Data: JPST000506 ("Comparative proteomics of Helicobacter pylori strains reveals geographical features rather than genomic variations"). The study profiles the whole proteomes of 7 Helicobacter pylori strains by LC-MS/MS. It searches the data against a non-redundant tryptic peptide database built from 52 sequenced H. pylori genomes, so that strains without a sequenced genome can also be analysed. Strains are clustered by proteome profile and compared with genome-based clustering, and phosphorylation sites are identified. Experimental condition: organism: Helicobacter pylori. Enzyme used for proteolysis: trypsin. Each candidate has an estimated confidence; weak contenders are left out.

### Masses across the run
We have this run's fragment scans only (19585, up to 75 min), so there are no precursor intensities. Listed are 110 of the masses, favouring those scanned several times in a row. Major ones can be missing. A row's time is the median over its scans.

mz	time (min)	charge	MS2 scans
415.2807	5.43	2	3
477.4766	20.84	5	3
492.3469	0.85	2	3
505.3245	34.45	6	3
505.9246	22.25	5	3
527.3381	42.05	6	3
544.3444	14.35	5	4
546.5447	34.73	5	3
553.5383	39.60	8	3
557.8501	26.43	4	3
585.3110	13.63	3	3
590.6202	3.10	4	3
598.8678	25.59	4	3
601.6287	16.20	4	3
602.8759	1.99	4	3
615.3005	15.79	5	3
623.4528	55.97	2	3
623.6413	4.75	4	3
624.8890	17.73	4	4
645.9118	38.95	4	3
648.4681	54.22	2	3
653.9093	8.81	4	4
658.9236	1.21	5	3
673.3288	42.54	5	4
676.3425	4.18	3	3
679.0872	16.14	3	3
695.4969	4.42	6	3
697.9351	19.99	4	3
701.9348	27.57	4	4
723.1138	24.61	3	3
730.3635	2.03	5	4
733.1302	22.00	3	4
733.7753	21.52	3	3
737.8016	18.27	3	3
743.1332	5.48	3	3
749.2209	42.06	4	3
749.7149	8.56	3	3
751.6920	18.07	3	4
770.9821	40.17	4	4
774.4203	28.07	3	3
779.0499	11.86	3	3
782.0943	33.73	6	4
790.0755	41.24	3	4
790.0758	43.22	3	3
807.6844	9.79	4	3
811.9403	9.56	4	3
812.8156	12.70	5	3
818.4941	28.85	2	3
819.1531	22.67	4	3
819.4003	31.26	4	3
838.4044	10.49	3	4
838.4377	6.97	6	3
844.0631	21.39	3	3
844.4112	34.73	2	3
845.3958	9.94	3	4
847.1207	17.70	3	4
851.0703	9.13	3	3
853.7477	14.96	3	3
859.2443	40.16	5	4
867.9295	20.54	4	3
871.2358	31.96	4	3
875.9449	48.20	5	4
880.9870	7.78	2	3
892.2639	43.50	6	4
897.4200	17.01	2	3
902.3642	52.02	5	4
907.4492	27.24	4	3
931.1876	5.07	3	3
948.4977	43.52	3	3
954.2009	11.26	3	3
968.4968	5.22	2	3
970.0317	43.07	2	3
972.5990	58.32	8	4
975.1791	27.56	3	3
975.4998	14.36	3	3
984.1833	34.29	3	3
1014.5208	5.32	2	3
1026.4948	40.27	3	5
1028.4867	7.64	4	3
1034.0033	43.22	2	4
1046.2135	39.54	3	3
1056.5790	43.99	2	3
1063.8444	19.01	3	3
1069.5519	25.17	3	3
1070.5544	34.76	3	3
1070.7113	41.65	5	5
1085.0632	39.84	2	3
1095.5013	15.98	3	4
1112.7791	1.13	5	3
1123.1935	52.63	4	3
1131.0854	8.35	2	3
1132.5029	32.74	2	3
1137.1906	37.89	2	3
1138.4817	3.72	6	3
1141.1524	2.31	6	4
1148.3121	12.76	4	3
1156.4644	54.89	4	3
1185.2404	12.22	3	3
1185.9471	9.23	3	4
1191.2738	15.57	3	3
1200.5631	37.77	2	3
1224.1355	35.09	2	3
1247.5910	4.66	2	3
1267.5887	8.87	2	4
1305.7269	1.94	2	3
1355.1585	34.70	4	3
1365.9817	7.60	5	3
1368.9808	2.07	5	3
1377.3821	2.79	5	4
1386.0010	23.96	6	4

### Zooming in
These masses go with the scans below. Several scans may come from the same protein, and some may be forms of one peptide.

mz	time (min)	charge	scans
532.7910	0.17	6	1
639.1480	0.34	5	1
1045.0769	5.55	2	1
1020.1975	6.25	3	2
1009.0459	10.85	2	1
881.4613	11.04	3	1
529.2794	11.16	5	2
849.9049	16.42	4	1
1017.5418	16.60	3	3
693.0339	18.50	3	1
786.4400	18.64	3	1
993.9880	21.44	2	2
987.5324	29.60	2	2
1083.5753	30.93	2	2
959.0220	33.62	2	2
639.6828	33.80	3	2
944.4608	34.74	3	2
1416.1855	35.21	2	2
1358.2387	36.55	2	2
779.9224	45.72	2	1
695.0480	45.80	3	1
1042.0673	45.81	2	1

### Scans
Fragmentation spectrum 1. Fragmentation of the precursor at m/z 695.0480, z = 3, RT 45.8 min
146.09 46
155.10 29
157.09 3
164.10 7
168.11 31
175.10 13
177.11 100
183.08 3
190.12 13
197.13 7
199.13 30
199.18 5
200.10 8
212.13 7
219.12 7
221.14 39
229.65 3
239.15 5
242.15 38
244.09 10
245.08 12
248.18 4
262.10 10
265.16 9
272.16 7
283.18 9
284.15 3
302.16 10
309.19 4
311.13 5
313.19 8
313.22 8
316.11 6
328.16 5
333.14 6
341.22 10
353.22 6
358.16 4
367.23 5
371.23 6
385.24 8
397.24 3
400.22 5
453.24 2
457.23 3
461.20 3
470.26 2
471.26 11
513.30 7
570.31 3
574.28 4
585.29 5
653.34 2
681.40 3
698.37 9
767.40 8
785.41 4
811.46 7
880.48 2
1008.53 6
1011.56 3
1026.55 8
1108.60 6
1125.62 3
Likeliest peptide: GALVEDIINTVLISALQAQD (likely, 65%) / GALVEDIINTVLISAIQAQD (unlikely, 35%)
The sequence fits with Ile and with Leu.
Marked peaks (best match):
262.10 → y2
333.14 → y3
461.20 → y4
574.28 → y5
242.15 → b3
341.22 → b4
470.26 → b5
585.29 → b6
698.37 → b7
811.46 → b8
1026.55 → b10
1125.62 → b11
244.09 → y2-18
245.08 → y2-17
316.11 → y3-17
1008.53 → b10-18
1108.60 → b11-17
313.22 → a4
272.16 → int(ISA)
328.16 → int(QAQ)
358.16 → int(EDI)
385.24 → int(LISA)
400.22 → int(SALQ)
457.23 → int(LVED)

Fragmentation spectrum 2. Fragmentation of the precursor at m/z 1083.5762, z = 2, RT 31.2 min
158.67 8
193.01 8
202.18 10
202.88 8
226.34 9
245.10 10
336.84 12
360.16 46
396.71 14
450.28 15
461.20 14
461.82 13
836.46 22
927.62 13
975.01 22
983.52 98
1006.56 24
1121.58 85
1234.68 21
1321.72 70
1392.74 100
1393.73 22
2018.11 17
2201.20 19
Likeliest peptide: VTPFDTLASIDAVVASEFRK (probable, 90%)
Marked peaks:
450.28 → y3
836.46 → y7
1006.56 → y9
1121.58 → y10
1234.68 → y11
1321.72 → y12
1392.74 → y13
983.52 → y18^2
975.01 → y18-17^2
360.16 → int(PFD)
461.20 → int(TPFD)

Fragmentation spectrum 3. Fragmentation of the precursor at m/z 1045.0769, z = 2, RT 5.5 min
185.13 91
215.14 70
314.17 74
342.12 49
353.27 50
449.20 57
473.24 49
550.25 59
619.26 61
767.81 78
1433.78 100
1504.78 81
Likeliest peptide: ALELASAAQEELLFETILK (possible, 60%)
Marked peaks:
1433.78 → y12
185.13 → b2
314.17 → b3

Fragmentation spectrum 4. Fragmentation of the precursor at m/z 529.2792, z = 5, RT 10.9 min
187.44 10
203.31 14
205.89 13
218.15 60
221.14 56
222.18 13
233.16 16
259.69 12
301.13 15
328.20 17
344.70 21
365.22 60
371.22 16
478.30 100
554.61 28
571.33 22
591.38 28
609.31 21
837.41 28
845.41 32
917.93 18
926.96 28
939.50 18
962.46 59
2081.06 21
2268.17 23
Likeliest peptide: HYEDLSEKISRVMTYAQLLFAK (probable, 90%)
Marked peaks:
218.15 → y2
365.22 → y3
478.30 → y4
591.38 → y5
301.13 → b2
845.41 → b14^2
926.96 → b15^2
962.46 → b16^2
917.93 → b15-18^2

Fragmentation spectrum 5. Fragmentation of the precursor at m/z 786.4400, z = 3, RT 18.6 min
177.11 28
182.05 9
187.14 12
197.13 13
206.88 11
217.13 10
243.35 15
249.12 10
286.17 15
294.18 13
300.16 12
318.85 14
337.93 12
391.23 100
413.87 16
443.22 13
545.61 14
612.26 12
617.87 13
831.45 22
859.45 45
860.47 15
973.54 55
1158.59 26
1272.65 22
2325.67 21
Likeliest peptide: VFYHLQAIEGLLNQLNIPFK (probable, 90%)
Marked peaks:
294.18 → y2
391.23 → y3
973.54 → y8
859.45 → b7
1158.59 → b10
831.45 → a7
300.16 → int(IEG)

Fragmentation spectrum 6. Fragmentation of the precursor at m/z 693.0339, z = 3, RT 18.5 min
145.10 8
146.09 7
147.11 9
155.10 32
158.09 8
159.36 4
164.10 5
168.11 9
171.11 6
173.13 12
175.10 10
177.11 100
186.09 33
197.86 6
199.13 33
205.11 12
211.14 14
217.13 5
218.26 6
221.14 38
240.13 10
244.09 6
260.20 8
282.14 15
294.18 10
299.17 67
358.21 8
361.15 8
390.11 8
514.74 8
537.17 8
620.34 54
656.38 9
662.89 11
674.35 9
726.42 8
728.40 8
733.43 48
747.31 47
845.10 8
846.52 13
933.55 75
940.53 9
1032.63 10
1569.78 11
Likeliest peptide: NALPLFC[Carbamidomethyl]NDVSLLSC[Carbamidomethyl]ILK (possible, 50%) / NALPLFC[Carbamidomethyl]NDVSLLSC[Carbamidomethyl]LLK (possible, 50%)
The sequence fits with Ile and with Leu.
Marked peaks (best match):
147.11 → y1
260.20 → y2
620.34 → y5
733.43 → y6
846.52 → y7
933.55 → y8
1032.63 → y9
186.09 → b2
299.17 → b3
656.38 → b6
358.21 → y6-18^2
282.14 → b3-17
158.09 → a2
211.14 → int(LP)
361.15 → int(LSC[Carbamidomethyl])
390.11 → int(C[Carbamidomethyl]ND)
537.17 → int(FC[Carbamidomethyl]ND)
747.31 → int(PLFC[Carbamidomethyl]ND)

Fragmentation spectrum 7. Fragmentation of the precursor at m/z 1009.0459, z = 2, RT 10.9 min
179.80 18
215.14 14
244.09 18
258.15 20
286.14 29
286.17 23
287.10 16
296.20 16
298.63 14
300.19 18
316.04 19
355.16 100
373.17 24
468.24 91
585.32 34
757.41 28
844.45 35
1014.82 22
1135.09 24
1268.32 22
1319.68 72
Likeliest peptide: [Carbamidomethyl]-DLSIVLGSFAISPIEAAEK (unlikely, 30%) / D[Carbamidomethyl]LSIVLGSFAISPIEAAEK (unlikely, 5%)
The doubt is over which residue is modified.
Marked peaks (best match):
757.41 → y7
1319.68 → y13
286.14 → b2
373.17 → b3
585.32 → b5
355.16 → b3-18
468.24 → b4-18
258.15 → a2

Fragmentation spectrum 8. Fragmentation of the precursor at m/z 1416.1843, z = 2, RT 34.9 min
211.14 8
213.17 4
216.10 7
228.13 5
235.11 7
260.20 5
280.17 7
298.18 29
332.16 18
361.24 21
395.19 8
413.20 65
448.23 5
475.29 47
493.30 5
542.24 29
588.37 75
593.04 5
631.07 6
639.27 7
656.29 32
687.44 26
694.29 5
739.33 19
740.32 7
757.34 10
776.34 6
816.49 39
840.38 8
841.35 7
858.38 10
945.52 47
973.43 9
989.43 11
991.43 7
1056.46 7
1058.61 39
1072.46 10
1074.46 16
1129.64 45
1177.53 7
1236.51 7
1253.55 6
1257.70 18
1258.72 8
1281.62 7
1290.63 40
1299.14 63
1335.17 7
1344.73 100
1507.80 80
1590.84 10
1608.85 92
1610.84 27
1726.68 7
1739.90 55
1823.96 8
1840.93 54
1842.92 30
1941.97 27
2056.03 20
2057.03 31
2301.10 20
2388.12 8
Likeliest peptide: YAPLSDENTTMTYSQALEEVLNTLK (confident, 99%)
Marked peaks:
260.20 → y2
361.24 → y3
475.29 → y4
588.37 → y5
687.44 → y6
816.49 → y7
945.52 → y8
1058.61 → y9
1129.64 → y10
1257.70 → y11
1344.73 → y12
1507.80 → y13
1608.85 → y14
1739.90 → y15
1840.93 → y16
1941.97 → y17
2056.03 → y18
1299.14 → y23^2
235.11 → b2
332.16 → b3
776.34 → b7
991.43 → b9
1590.84 → y14-18
1290.63 → y23-17^2
973.43 → b9-18
1074.46 → b10-18
211.14 → int(PL)
216.10 → int(NT)
228.13 → int(LN)
280.17 → int(PLS-18)
298.18 → int(PLS)
413.20 → int(PLSD)
542.24 → int(PLSDE)
656.29 → int(PLSDEN)
2057.03 → y18 iso1

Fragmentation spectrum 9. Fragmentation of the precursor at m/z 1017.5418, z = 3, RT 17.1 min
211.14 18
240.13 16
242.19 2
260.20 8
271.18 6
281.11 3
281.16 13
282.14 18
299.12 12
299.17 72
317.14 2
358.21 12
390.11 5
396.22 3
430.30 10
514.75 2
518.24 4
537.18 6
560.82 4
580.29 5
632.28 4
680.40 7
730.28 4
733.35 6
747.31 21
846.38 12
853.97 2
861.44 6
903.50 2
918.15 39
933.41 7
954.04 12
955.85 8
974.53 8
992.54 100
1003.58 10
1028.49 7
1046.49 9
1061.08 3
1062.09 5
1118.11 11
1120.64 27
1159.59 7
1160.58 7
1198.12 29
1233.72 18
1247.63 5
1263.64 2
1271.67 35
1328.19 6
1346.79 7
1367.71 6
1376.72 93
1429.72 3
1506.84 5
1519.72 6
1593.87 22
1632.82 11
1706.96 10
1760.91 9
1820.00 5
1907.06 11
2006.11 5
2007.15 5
Likeliest peptide: NALPLFC[Carbamidomethyl]NDVSLLSC[Carbamidomethyl]ILKPSQSYGILK (confident, 99%)
Marked peaks:
260.20 → y2
430.30 → y4
680.40 → y6
992.54 → y9
1120.64 → y10
560.82 → y10^2
1233.72 → y11
1346.79 → y12
1506.84 → y13
1593.87 → y14
1706.96 → y15
853.97 → y15^2
1907.06 → y17
954.04 → y17^2
2006.11 → y18
1003.58 → y18^2
1061.08 → y19^2
1118.11 → y20^2
1198.12 → y21^2
1271.67 → y22^2
1328.19 → y23^2
1376.72 → y24^2
918.15 → y24^3
955.85 → y25^3
299.17 → b3
396.22 → b4
242.19 → y2-18
974.53 → y9-18
1367.71 → y24-18^2
281.16 → b3-18
282.14 → b3-17
271.18 → a3
211.14 → int(LP)
358.21 → int(PLF)
390.11 → int(C[Carbamidomethyl]ND)
518.24 → int(PLFC[Carbamidomethyl])
537.18 → int(FC[Carbamidomethyl]ND)
747.31 → int(PLFC[Carbamidomethyl]ND)

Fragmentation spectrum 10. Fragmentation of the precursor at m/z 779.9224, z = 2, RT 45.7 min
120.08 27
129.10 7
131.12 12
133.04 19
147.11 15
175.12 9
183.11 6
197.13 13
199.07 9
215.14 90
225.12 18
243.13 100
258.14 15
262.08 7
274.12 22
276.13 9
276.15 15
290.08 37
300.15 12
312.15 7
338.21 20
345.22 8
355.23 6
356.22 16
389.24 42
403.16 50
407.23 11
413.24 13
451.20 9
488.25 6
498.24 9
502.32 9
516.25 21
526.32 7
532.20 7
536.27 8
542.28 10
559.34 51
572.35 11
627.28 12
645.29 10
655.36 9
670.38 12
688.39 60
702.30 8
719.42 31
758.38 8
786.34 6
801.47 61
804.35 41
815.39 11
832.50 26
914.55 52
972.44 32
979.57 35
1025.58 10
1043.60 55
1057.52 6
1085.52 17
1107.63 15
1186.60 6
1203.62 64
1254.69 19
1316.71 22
Likeliest peptide: ELLC[Carbamidomethyl]ELIEGILEK (confident, 99%)
Marked peaks:
147.11 → y1
276.15 → y2
389.24 → y3
502.32 → y4
559.34 → y5
688.39 → y6
801.47 → y7
914.55 → y8
1043.60 → y9
1203.62 → y10
1316.71 → y11
243.13 → b2
356.22 → b3
516.25 → b4
645.29 → b5
758.38 → b6
1057.52 → b9
129.10 → y1-18
258.14 → y2-18
670.38 → y6-18
1025.58 → y9-18
1186.60 → y10-17
225.12 → b2-18
338.21 → b3-18
498.24 → b4-18
627.28 → b5-18
215.14 → a2
488.25 → a4
262.08 → int(C[Carbamidomethyl]E-28)
274.12 → int(LC[Carbamidomethyl])
290.08 → int(C[Carbamidomethyl]E)
300.15 → int(IEG)
403.16 → int(LC[Carbamidomethyl]E)
413.24 → int(LIEG)
133.04 → imm C(cam)

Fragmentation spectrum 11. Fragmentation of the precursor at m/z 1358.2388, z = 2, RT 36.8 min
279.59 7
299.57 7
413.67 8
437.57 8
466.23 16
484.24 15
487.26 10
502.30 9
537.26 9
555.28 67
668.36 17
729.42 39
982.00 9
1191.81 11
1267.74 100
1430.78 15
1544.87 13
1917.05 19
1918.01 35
Likeliest peptide: QVSSVALNPFELYPQSLINLNIQK (possible, 60%)
Marked peaks:
502.30 → y4
729.42 → y6
1267.74 → y11
1917.05 → y16
484.24 → b5-17
555.28 → b6-17
668.36 → b7-17
487.26 → int(PFEL)

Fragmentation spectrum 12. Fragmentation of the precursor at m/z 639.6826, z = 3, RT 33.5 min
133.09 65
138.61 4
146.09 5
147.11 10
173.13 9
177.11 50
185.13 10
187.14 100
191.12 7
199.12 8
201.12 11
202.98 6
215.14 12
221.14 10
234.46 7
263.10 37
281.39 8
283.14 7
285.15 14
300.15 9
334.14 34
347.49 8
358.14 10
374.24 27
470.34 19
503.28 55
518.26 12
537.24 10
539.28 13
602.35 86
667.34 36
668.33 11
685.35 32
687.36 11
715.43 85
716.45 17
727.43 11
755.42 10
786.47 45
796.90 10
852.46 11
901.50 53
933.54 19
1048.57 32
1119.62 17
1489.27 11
Likeliest peptide: TIADNGLLAFDALVENLK (confident, 99%)
Marked peaks:
147.11 → y1
374.24 → y3
503.28 → y4
602.35 → y5
715.43 → y6
786.47 → y7
901.50 → y8
1048.57 → y9
1119.62 → y10
215.14 → b2
685.35 → b7
667.34 → b7-18
668.33 → b7-17
852.46 → b9-17
187.14 → a2
185.13 → int(IA)
263.10 → int(FD)
285.15 → int(NGL)
300.15 → int(IAD)
334.14 → int(AFD)
358.14 → int(ADNG)

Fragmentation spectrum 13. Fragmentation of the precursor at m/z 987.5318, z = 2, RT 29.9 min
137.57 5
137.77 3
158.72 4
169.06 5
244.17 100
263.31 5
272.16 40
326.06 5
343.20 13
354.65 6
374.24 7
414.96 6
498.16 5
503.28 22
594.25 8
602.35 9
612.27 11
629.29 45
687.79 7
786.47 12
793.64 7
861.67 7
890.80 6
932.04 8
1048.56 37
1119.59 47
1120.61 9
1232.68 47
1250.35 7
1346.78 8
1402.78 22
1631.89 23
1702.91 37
Likeliest peptide: [Carbamidomethyl]-TIADNGLLAFDALVENLK (unlikely, 35%)
Marked peaks:
374.24 → y3
503.28 → y4
602.35 → y5
786.47 → y7
1048.56 → y9
1119.59 → y10
1232.68 → y11
1402.78 → y13
1631.89 → y15
1702.91 → y16
272.16 → b2
343.20 → b3
629.29 → b6
612.27 → b6-17
244.17 → a2

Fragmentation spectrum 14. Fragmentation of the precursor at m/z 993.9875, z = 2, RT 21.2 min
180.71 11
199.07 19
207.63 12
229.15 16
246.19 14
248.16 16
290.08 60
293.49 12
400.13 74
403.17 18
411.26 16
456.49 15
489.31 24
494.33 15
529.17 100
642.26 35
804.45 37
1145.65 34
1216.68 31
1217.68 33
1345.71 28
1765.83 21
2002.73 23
Likeliest peptide: [Gln->pyro-Glu]-QQC[Carbamidomethyl]ELEADLIESVLQTK (confident, 99%)
Marked peaks:
248.16 → y2
489.31 → y4
804.45 → y7
1145.65 → y10
1216.68 → y11
1345.71 → y12
400.13 → b3
529.17 → b4
642.26 → b5
290.08 → int(C[Carbamidomethyl]E)
403.17 → int(C[Carbamidomethyl]EL)

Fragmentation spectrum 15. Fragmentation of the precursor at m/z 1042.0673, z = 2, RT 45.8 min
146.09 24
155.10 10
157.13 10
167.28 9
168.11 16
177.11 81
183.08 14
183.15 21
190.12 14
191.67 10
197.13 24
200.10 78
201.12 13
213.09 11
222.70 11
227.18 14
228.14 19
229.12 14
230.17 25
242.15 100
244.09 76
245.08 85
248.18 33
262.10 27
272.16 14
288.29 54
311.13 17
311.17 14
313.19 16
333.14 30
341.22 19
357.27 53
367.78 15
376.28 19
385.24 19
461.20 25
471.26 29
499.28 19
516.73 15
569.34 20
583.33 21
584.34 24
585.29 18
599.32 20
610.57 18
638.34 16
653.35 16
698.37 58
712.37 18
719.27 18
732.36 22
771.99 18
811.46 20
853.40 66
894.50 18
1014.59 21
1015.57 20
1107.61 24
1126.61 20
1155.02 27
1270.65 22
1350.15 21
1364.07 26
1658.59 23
Likeliest peptide: GALVEDIINTVLISALQAQD (possible, 60%) / GALVEDIINTVLISAIQAQD (unlikely, 30%)
The sequence fits with Ile and with Leu.
Marked peaks (best match):
262.10 → y2
333.14 → y3
461.20 → y4
732.36 → y7
242.15 → b3
341.22 → b4
585.29 → b6
698.37 → b7
811.46 → b8
244.09 → y2-18
245.08 → y2-17
1107.61 → b11-18
272.16 → int(ISA)
313.19 → int(ALQ)
385.24 → int(LISA)

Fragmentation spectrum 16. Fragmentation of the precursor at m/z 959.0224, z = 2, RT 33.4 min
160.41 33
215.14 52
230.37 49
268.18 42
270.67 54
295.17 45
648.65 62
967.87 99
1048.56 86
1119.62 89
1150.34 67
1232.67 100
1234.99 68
Same neutral mass as scan 12, at another charge and at about the same time. Shared peaks include scan 12's b2, y9 and y10.
Likeliest peptide: TIADNGLLAFDALVENLK (possible, 60%)
Marked peaks:
1048.56 → y9
1119.62 → y10
1232.67 → y11
215.14 → b2

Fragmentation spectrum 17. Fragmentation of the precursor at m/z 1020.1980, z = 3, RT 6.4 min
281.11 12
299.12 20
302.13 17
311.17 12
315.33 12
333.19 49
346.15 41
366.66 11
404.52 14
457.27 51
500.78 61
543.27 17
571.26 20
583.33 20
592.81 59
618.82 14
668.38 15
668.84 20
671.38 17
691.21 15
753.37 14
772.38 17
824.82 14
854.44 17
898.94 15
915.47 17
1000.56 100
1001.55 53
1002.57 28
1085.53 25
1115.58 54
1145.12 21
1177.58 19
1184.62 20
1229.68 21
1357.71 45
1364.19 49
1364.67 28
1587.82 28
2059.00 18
Likeliest peptide: [Gln->pyro-Glu]-QPHPQSLTVGGVTSVMDILDPTRLAEWK (probable, 90%)
Marked peaks:
333.19 → y2
1000.56 → y8
500.78 → y8^2
1115.58 → y9
671.38 → y11^2
1587.82 → y13
346.15 → b3
571.26 → b5
1085.53 → b11
543.27 → b11^2
1184.62 → b12
592.81 → b12^2
2059.00 → b20
753.37 → b7-18
668.38 → int(PTRLAE)

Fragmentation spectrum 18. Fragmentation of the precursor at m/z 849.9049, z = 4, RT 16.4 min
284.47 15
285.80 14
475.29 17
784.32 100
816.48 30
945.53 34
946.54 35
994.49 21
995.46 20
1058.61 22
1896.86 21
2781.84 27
Against scan 8, the neutral mass is about 565.24 Da heavier. Shared peaks include scan 8's y4, y7, y8 and y9.
Likeliest peptide: DYDRYAPLSDENTTM[Oxidation]TYSQALEEVLNTLK (possible, 60%)
Marked peaks:
475.29 → y4
816.48 → y7
945.53 → y8
1058.61 → y9
784.32 → b6
946.54 → y8 iso1

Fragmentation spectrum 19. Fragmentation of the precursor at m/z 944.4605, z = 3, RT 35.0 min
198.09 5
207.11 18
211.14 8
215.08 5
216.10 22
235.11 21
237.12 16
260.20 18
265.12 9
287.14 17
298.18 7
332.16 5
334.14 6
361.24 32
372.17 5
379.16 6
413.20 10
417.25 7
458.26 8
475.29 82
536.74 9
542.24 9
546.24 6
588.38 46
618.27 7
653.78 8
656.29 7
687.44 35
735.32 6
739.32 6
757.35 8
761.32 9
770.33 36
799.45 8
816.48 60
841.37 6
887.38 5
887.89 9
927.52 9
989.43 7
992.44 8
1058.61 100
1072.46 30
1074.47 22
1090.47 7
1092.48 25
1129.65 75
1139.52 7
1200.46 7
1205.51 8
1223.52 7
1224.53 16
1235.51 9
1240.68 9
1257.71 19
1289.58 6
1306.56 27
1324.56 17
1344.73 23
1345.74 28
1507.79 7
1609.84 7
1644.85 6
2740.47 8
Same neutral mass as scan 8, in a different charge state and at about the same time. Shared peaks include scan 8's y5, y6, y7, y9, y10, y11, y12 and y13.
Likeliest peptide: YAPLSDENTTMTYSQALEEVLNTLK (confident, 99%)
Marked peaks:
260.20 → y2
361.24 → y3
475.29 → y4
588.38 → y5
687.44 → y6
816.48 → y7
1058.61 → y9
1129.65 → y10
1257.71 → y11
1344.73 → y12
1507.79 → y13
235.11 → b2
332.16 → b3
1092.48 → b10
1223.52 → b11
1324.56 → b12
458.26 → y4-17
799.45 → y7-17
927.52 → y8-18
1240.68 → y11-17
1074.47 → b10-18
1205.51 → b11-18
1306.56 → b12-18
207.11 → a2
198.09 → int(NT-18)
211.14 → int(PL)
216.10 → int(NT)
237.12 → int(TY-28)
265.12 → int(TY)
287.14 → int(SQA)
298.18 → int(PLS)
372.17 → int(LEE)
379.16 → int(YSQ)
413.20 → int(PLSD)
542.24 → int(PLSDE)
656.29 → int(PLSDEN)
1345.74 → y12 iso1

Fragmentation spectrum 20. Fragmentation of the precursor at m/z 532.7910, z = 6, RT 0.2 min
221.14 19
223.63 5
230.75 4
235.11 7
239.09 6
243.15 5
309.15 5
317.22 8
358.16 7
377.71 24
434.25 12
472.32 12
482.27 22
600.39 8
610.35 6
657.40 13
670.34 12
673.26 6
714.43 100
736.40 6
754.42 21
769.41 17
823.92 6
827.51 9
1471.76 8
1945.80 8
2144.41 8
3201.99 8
Likeliest peptide: SFGQLLSPKAWIDQMKAYFLISGKPHTK (possible, 60%)
Marked peaks:
482.27 → y4
754.42 → y7
377.71 → y7^2
434.25 → y8^2
235.11 → b2
736.40 → y7-18

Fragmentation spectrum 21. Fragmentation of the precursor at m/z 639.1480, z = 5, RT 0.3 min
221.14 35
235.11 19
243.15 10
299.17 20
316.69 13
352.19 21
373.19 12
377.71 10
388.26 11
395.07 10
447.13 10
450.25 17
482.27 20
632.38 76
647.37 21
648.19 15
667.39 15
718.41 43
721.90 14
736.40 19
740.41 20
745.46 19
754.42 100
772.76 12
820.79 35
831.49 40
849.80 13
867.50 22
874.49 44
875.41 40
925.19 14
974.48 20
Likeliest peptide: SFGQLLSPKAWIDQMKAYFLISGKPHTK (possible, 60%)
Marked peaks:
482.27 → y4
667.39 → y6
754.42 → y7
377.71 → y7^2
867.50 → y8
235.11 → b2
299.17 → int(GQL)

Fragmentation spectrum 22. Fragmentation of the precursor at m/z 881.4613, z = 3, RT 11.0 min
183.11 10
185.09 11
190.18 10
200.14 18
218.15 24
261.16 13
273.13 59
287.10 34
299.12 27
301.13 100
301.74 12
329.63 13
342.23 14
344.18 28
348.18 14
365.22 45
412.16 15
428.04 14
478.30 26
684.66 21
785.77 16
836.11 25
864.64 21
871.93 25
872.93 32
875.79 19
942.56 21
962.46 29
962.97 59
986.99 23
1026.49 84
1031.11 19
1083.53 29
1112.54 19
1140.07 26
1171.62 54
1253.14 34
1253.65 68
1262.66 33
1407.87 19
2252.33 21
Same neutral mass as scan 4, at another charge and at about the same time. The peaks in common include scan 4's b2, b16^2, y2, y3 and y4.
Likeliest peptide: HYEDLSEKISRVMTYAQLLFAK (probable, 90%)
Marked peaks:
218.15 → y2
365.22 → y3
183.11 → y3^2
478.30 → y4
1171.62 → y20^2
1253.14 → y21^2
301.13 → b2
962.46 → b16^2
1026.49 → b17^2
200.14 → y2-18
412.16 → b3-18
273.13 → a2
875.79 → parent-17^3
962.97 → b16^2 iso1
1253.65 → y21^2 iso1

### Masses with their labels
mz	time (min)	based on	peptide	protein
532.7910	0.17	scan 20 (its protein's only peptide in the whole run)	SFGQLLSPKAWIDQMKAYFLISGKPHTK (uncertain)	cybH, if the peptide is right (rests on one peptide)
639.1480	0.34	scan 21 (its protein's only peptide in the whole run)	SFGQLLSPKAWIDQMKAYFLISGKPHTK (uncertain)	cybH, if the peptide is right (rests on one peptide)
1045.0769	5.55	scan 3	ALELASAAQEELLFETILK (uncertain)	pta, if the peptide is right
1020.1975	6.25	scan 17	[Gln->pyro-Glu]-QPHPQSLTVGGVTSVMDILDPTRLAEWK	Nickel-dependent hydrogenase large subunit (A0A7K1P1Y1)
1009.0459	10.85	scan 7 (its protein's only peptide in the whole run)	[Carbamidomethyl]-DLSIVLGSFAISPIEAAEK (only a guess)	pbp1, if the peptide is right (rests on one peptide)
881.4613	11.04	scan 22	HYEDLSEKISRVMTYAQLLFAK	M3 family oligoendopeptidase (A0A7K1NZH6)
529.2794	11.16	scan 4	HYEDLSEKISRVMTYAQLLFAK	M3 family oligoendopeptidase (A0A7K1NZH6)
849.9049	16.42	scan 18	DYDRYAPLSDENTTM[Oxidation]TYSQALEEVLNTLK (uncertain)	a variant or close relative of M3 family oligoendopeptidase (A0A7K1NZH6), if the peptide is right
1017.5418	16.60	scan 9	NALPLFC[Carbamidomethyl]NDVSLLSC[Carbamidomethyl]ILKPSQSYGILK	HAD-IA family hydrolase (A0ABD7CCS7)
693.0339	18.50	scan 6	NALPLFC[Carbamidomethyl]NDVSLLSC[Carbamidomethyl]ILK (I or L uncertain)	HAD-IA family hydrolase (A0ABD7CCS7)
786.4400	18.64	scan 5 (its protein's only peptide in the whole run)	VFYHLQAIEGLLNQLNIPFK	Purine-nucleoside phosphorylase (A0ABD7CBY2) (rests on one peptide)
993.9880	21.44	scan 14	[Gln->pyro-Glu]-QQC[Carbamidomethyl]ELEADLIESVLQTK	a variant or close relative of pta
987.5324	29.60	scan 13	[Carbamidomethyl]-TIADNGLLAFDALVENLK (only a guess)	Nickel-dependent hydrogenase large subunit (A0A7K1P1Y1), if the peptide is right
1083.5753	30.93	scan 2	VTPFDTLASIDAVVASEFRK	Uncharacterized protein (A0AAE7ASW7)
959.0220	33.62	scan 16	TIADNGLLAFDALVENLK (uncertain)	Nickel-dependent hydrogenase large subunit (A0A7K1P1Y1), if the peptide is right
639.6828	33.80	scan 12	TIADNGLLAFDALVENLK	Nickel-dependent hydrogenase large subunit (A0A7K1P1Y1)
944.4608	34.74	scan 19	YAPLSDENTTMTYSQALEEVLNTLK	a variant or close relative of M3 family oligoendopeptidase (A0A7K1NZH6)
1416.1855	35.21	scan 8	YAPLSDENTTMTYSQALEEVLNTLK	a variant or close relative of M3 family oligoendopeptidase (A0A7K1NZH6)
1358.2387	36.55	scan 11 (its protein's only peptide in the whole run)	QVSSVALNPFELYPQSLINLNIQK (uncertain)	a variant or close relative of glmM, if the peptide is right (rests on one peptide)
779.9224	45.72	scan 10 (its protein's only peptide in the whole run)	ELLC[Carbamidomethyl]ELIEGILEK	Competence protein (A0A024C9F8) (rests on one peptide)
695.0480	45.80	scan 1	GALVEDIINTVLISALQAQD (I or L uncertain)	pta
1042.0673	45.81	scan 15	GALVEDIINTVLISALQAQD (I or L uncertain)	pta

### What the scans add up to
- Scans 1, 14 and 15: 2 peptides of Phosphate acetyltransferase (pta, A0ABD7CFD5) or of its close relatives. Scan 3 may belong here too.
- Scans 4, 8, 19 and 22: 2 peptides of M3 family oligoendopeptidase (F7218_01730, A0A7K1NZH6) or of its close relatives. Scan 18 may belong here too.
- Scans 6 and 9: 2 peptides of HAD-IA family hydrolase (HGK51_02910, A0ABD7CCS7). These scans cover residues 537-563 of its 592 residues.
- Scans 12 and 17: 2 peptides of Nickel-dependent hydrogenase large subunit (F7218_07490, A0A7K1P1Y1). These scans cover residues 214-241 and 440-457 of its 578 residues. Scans 13 and 16 may belong here too.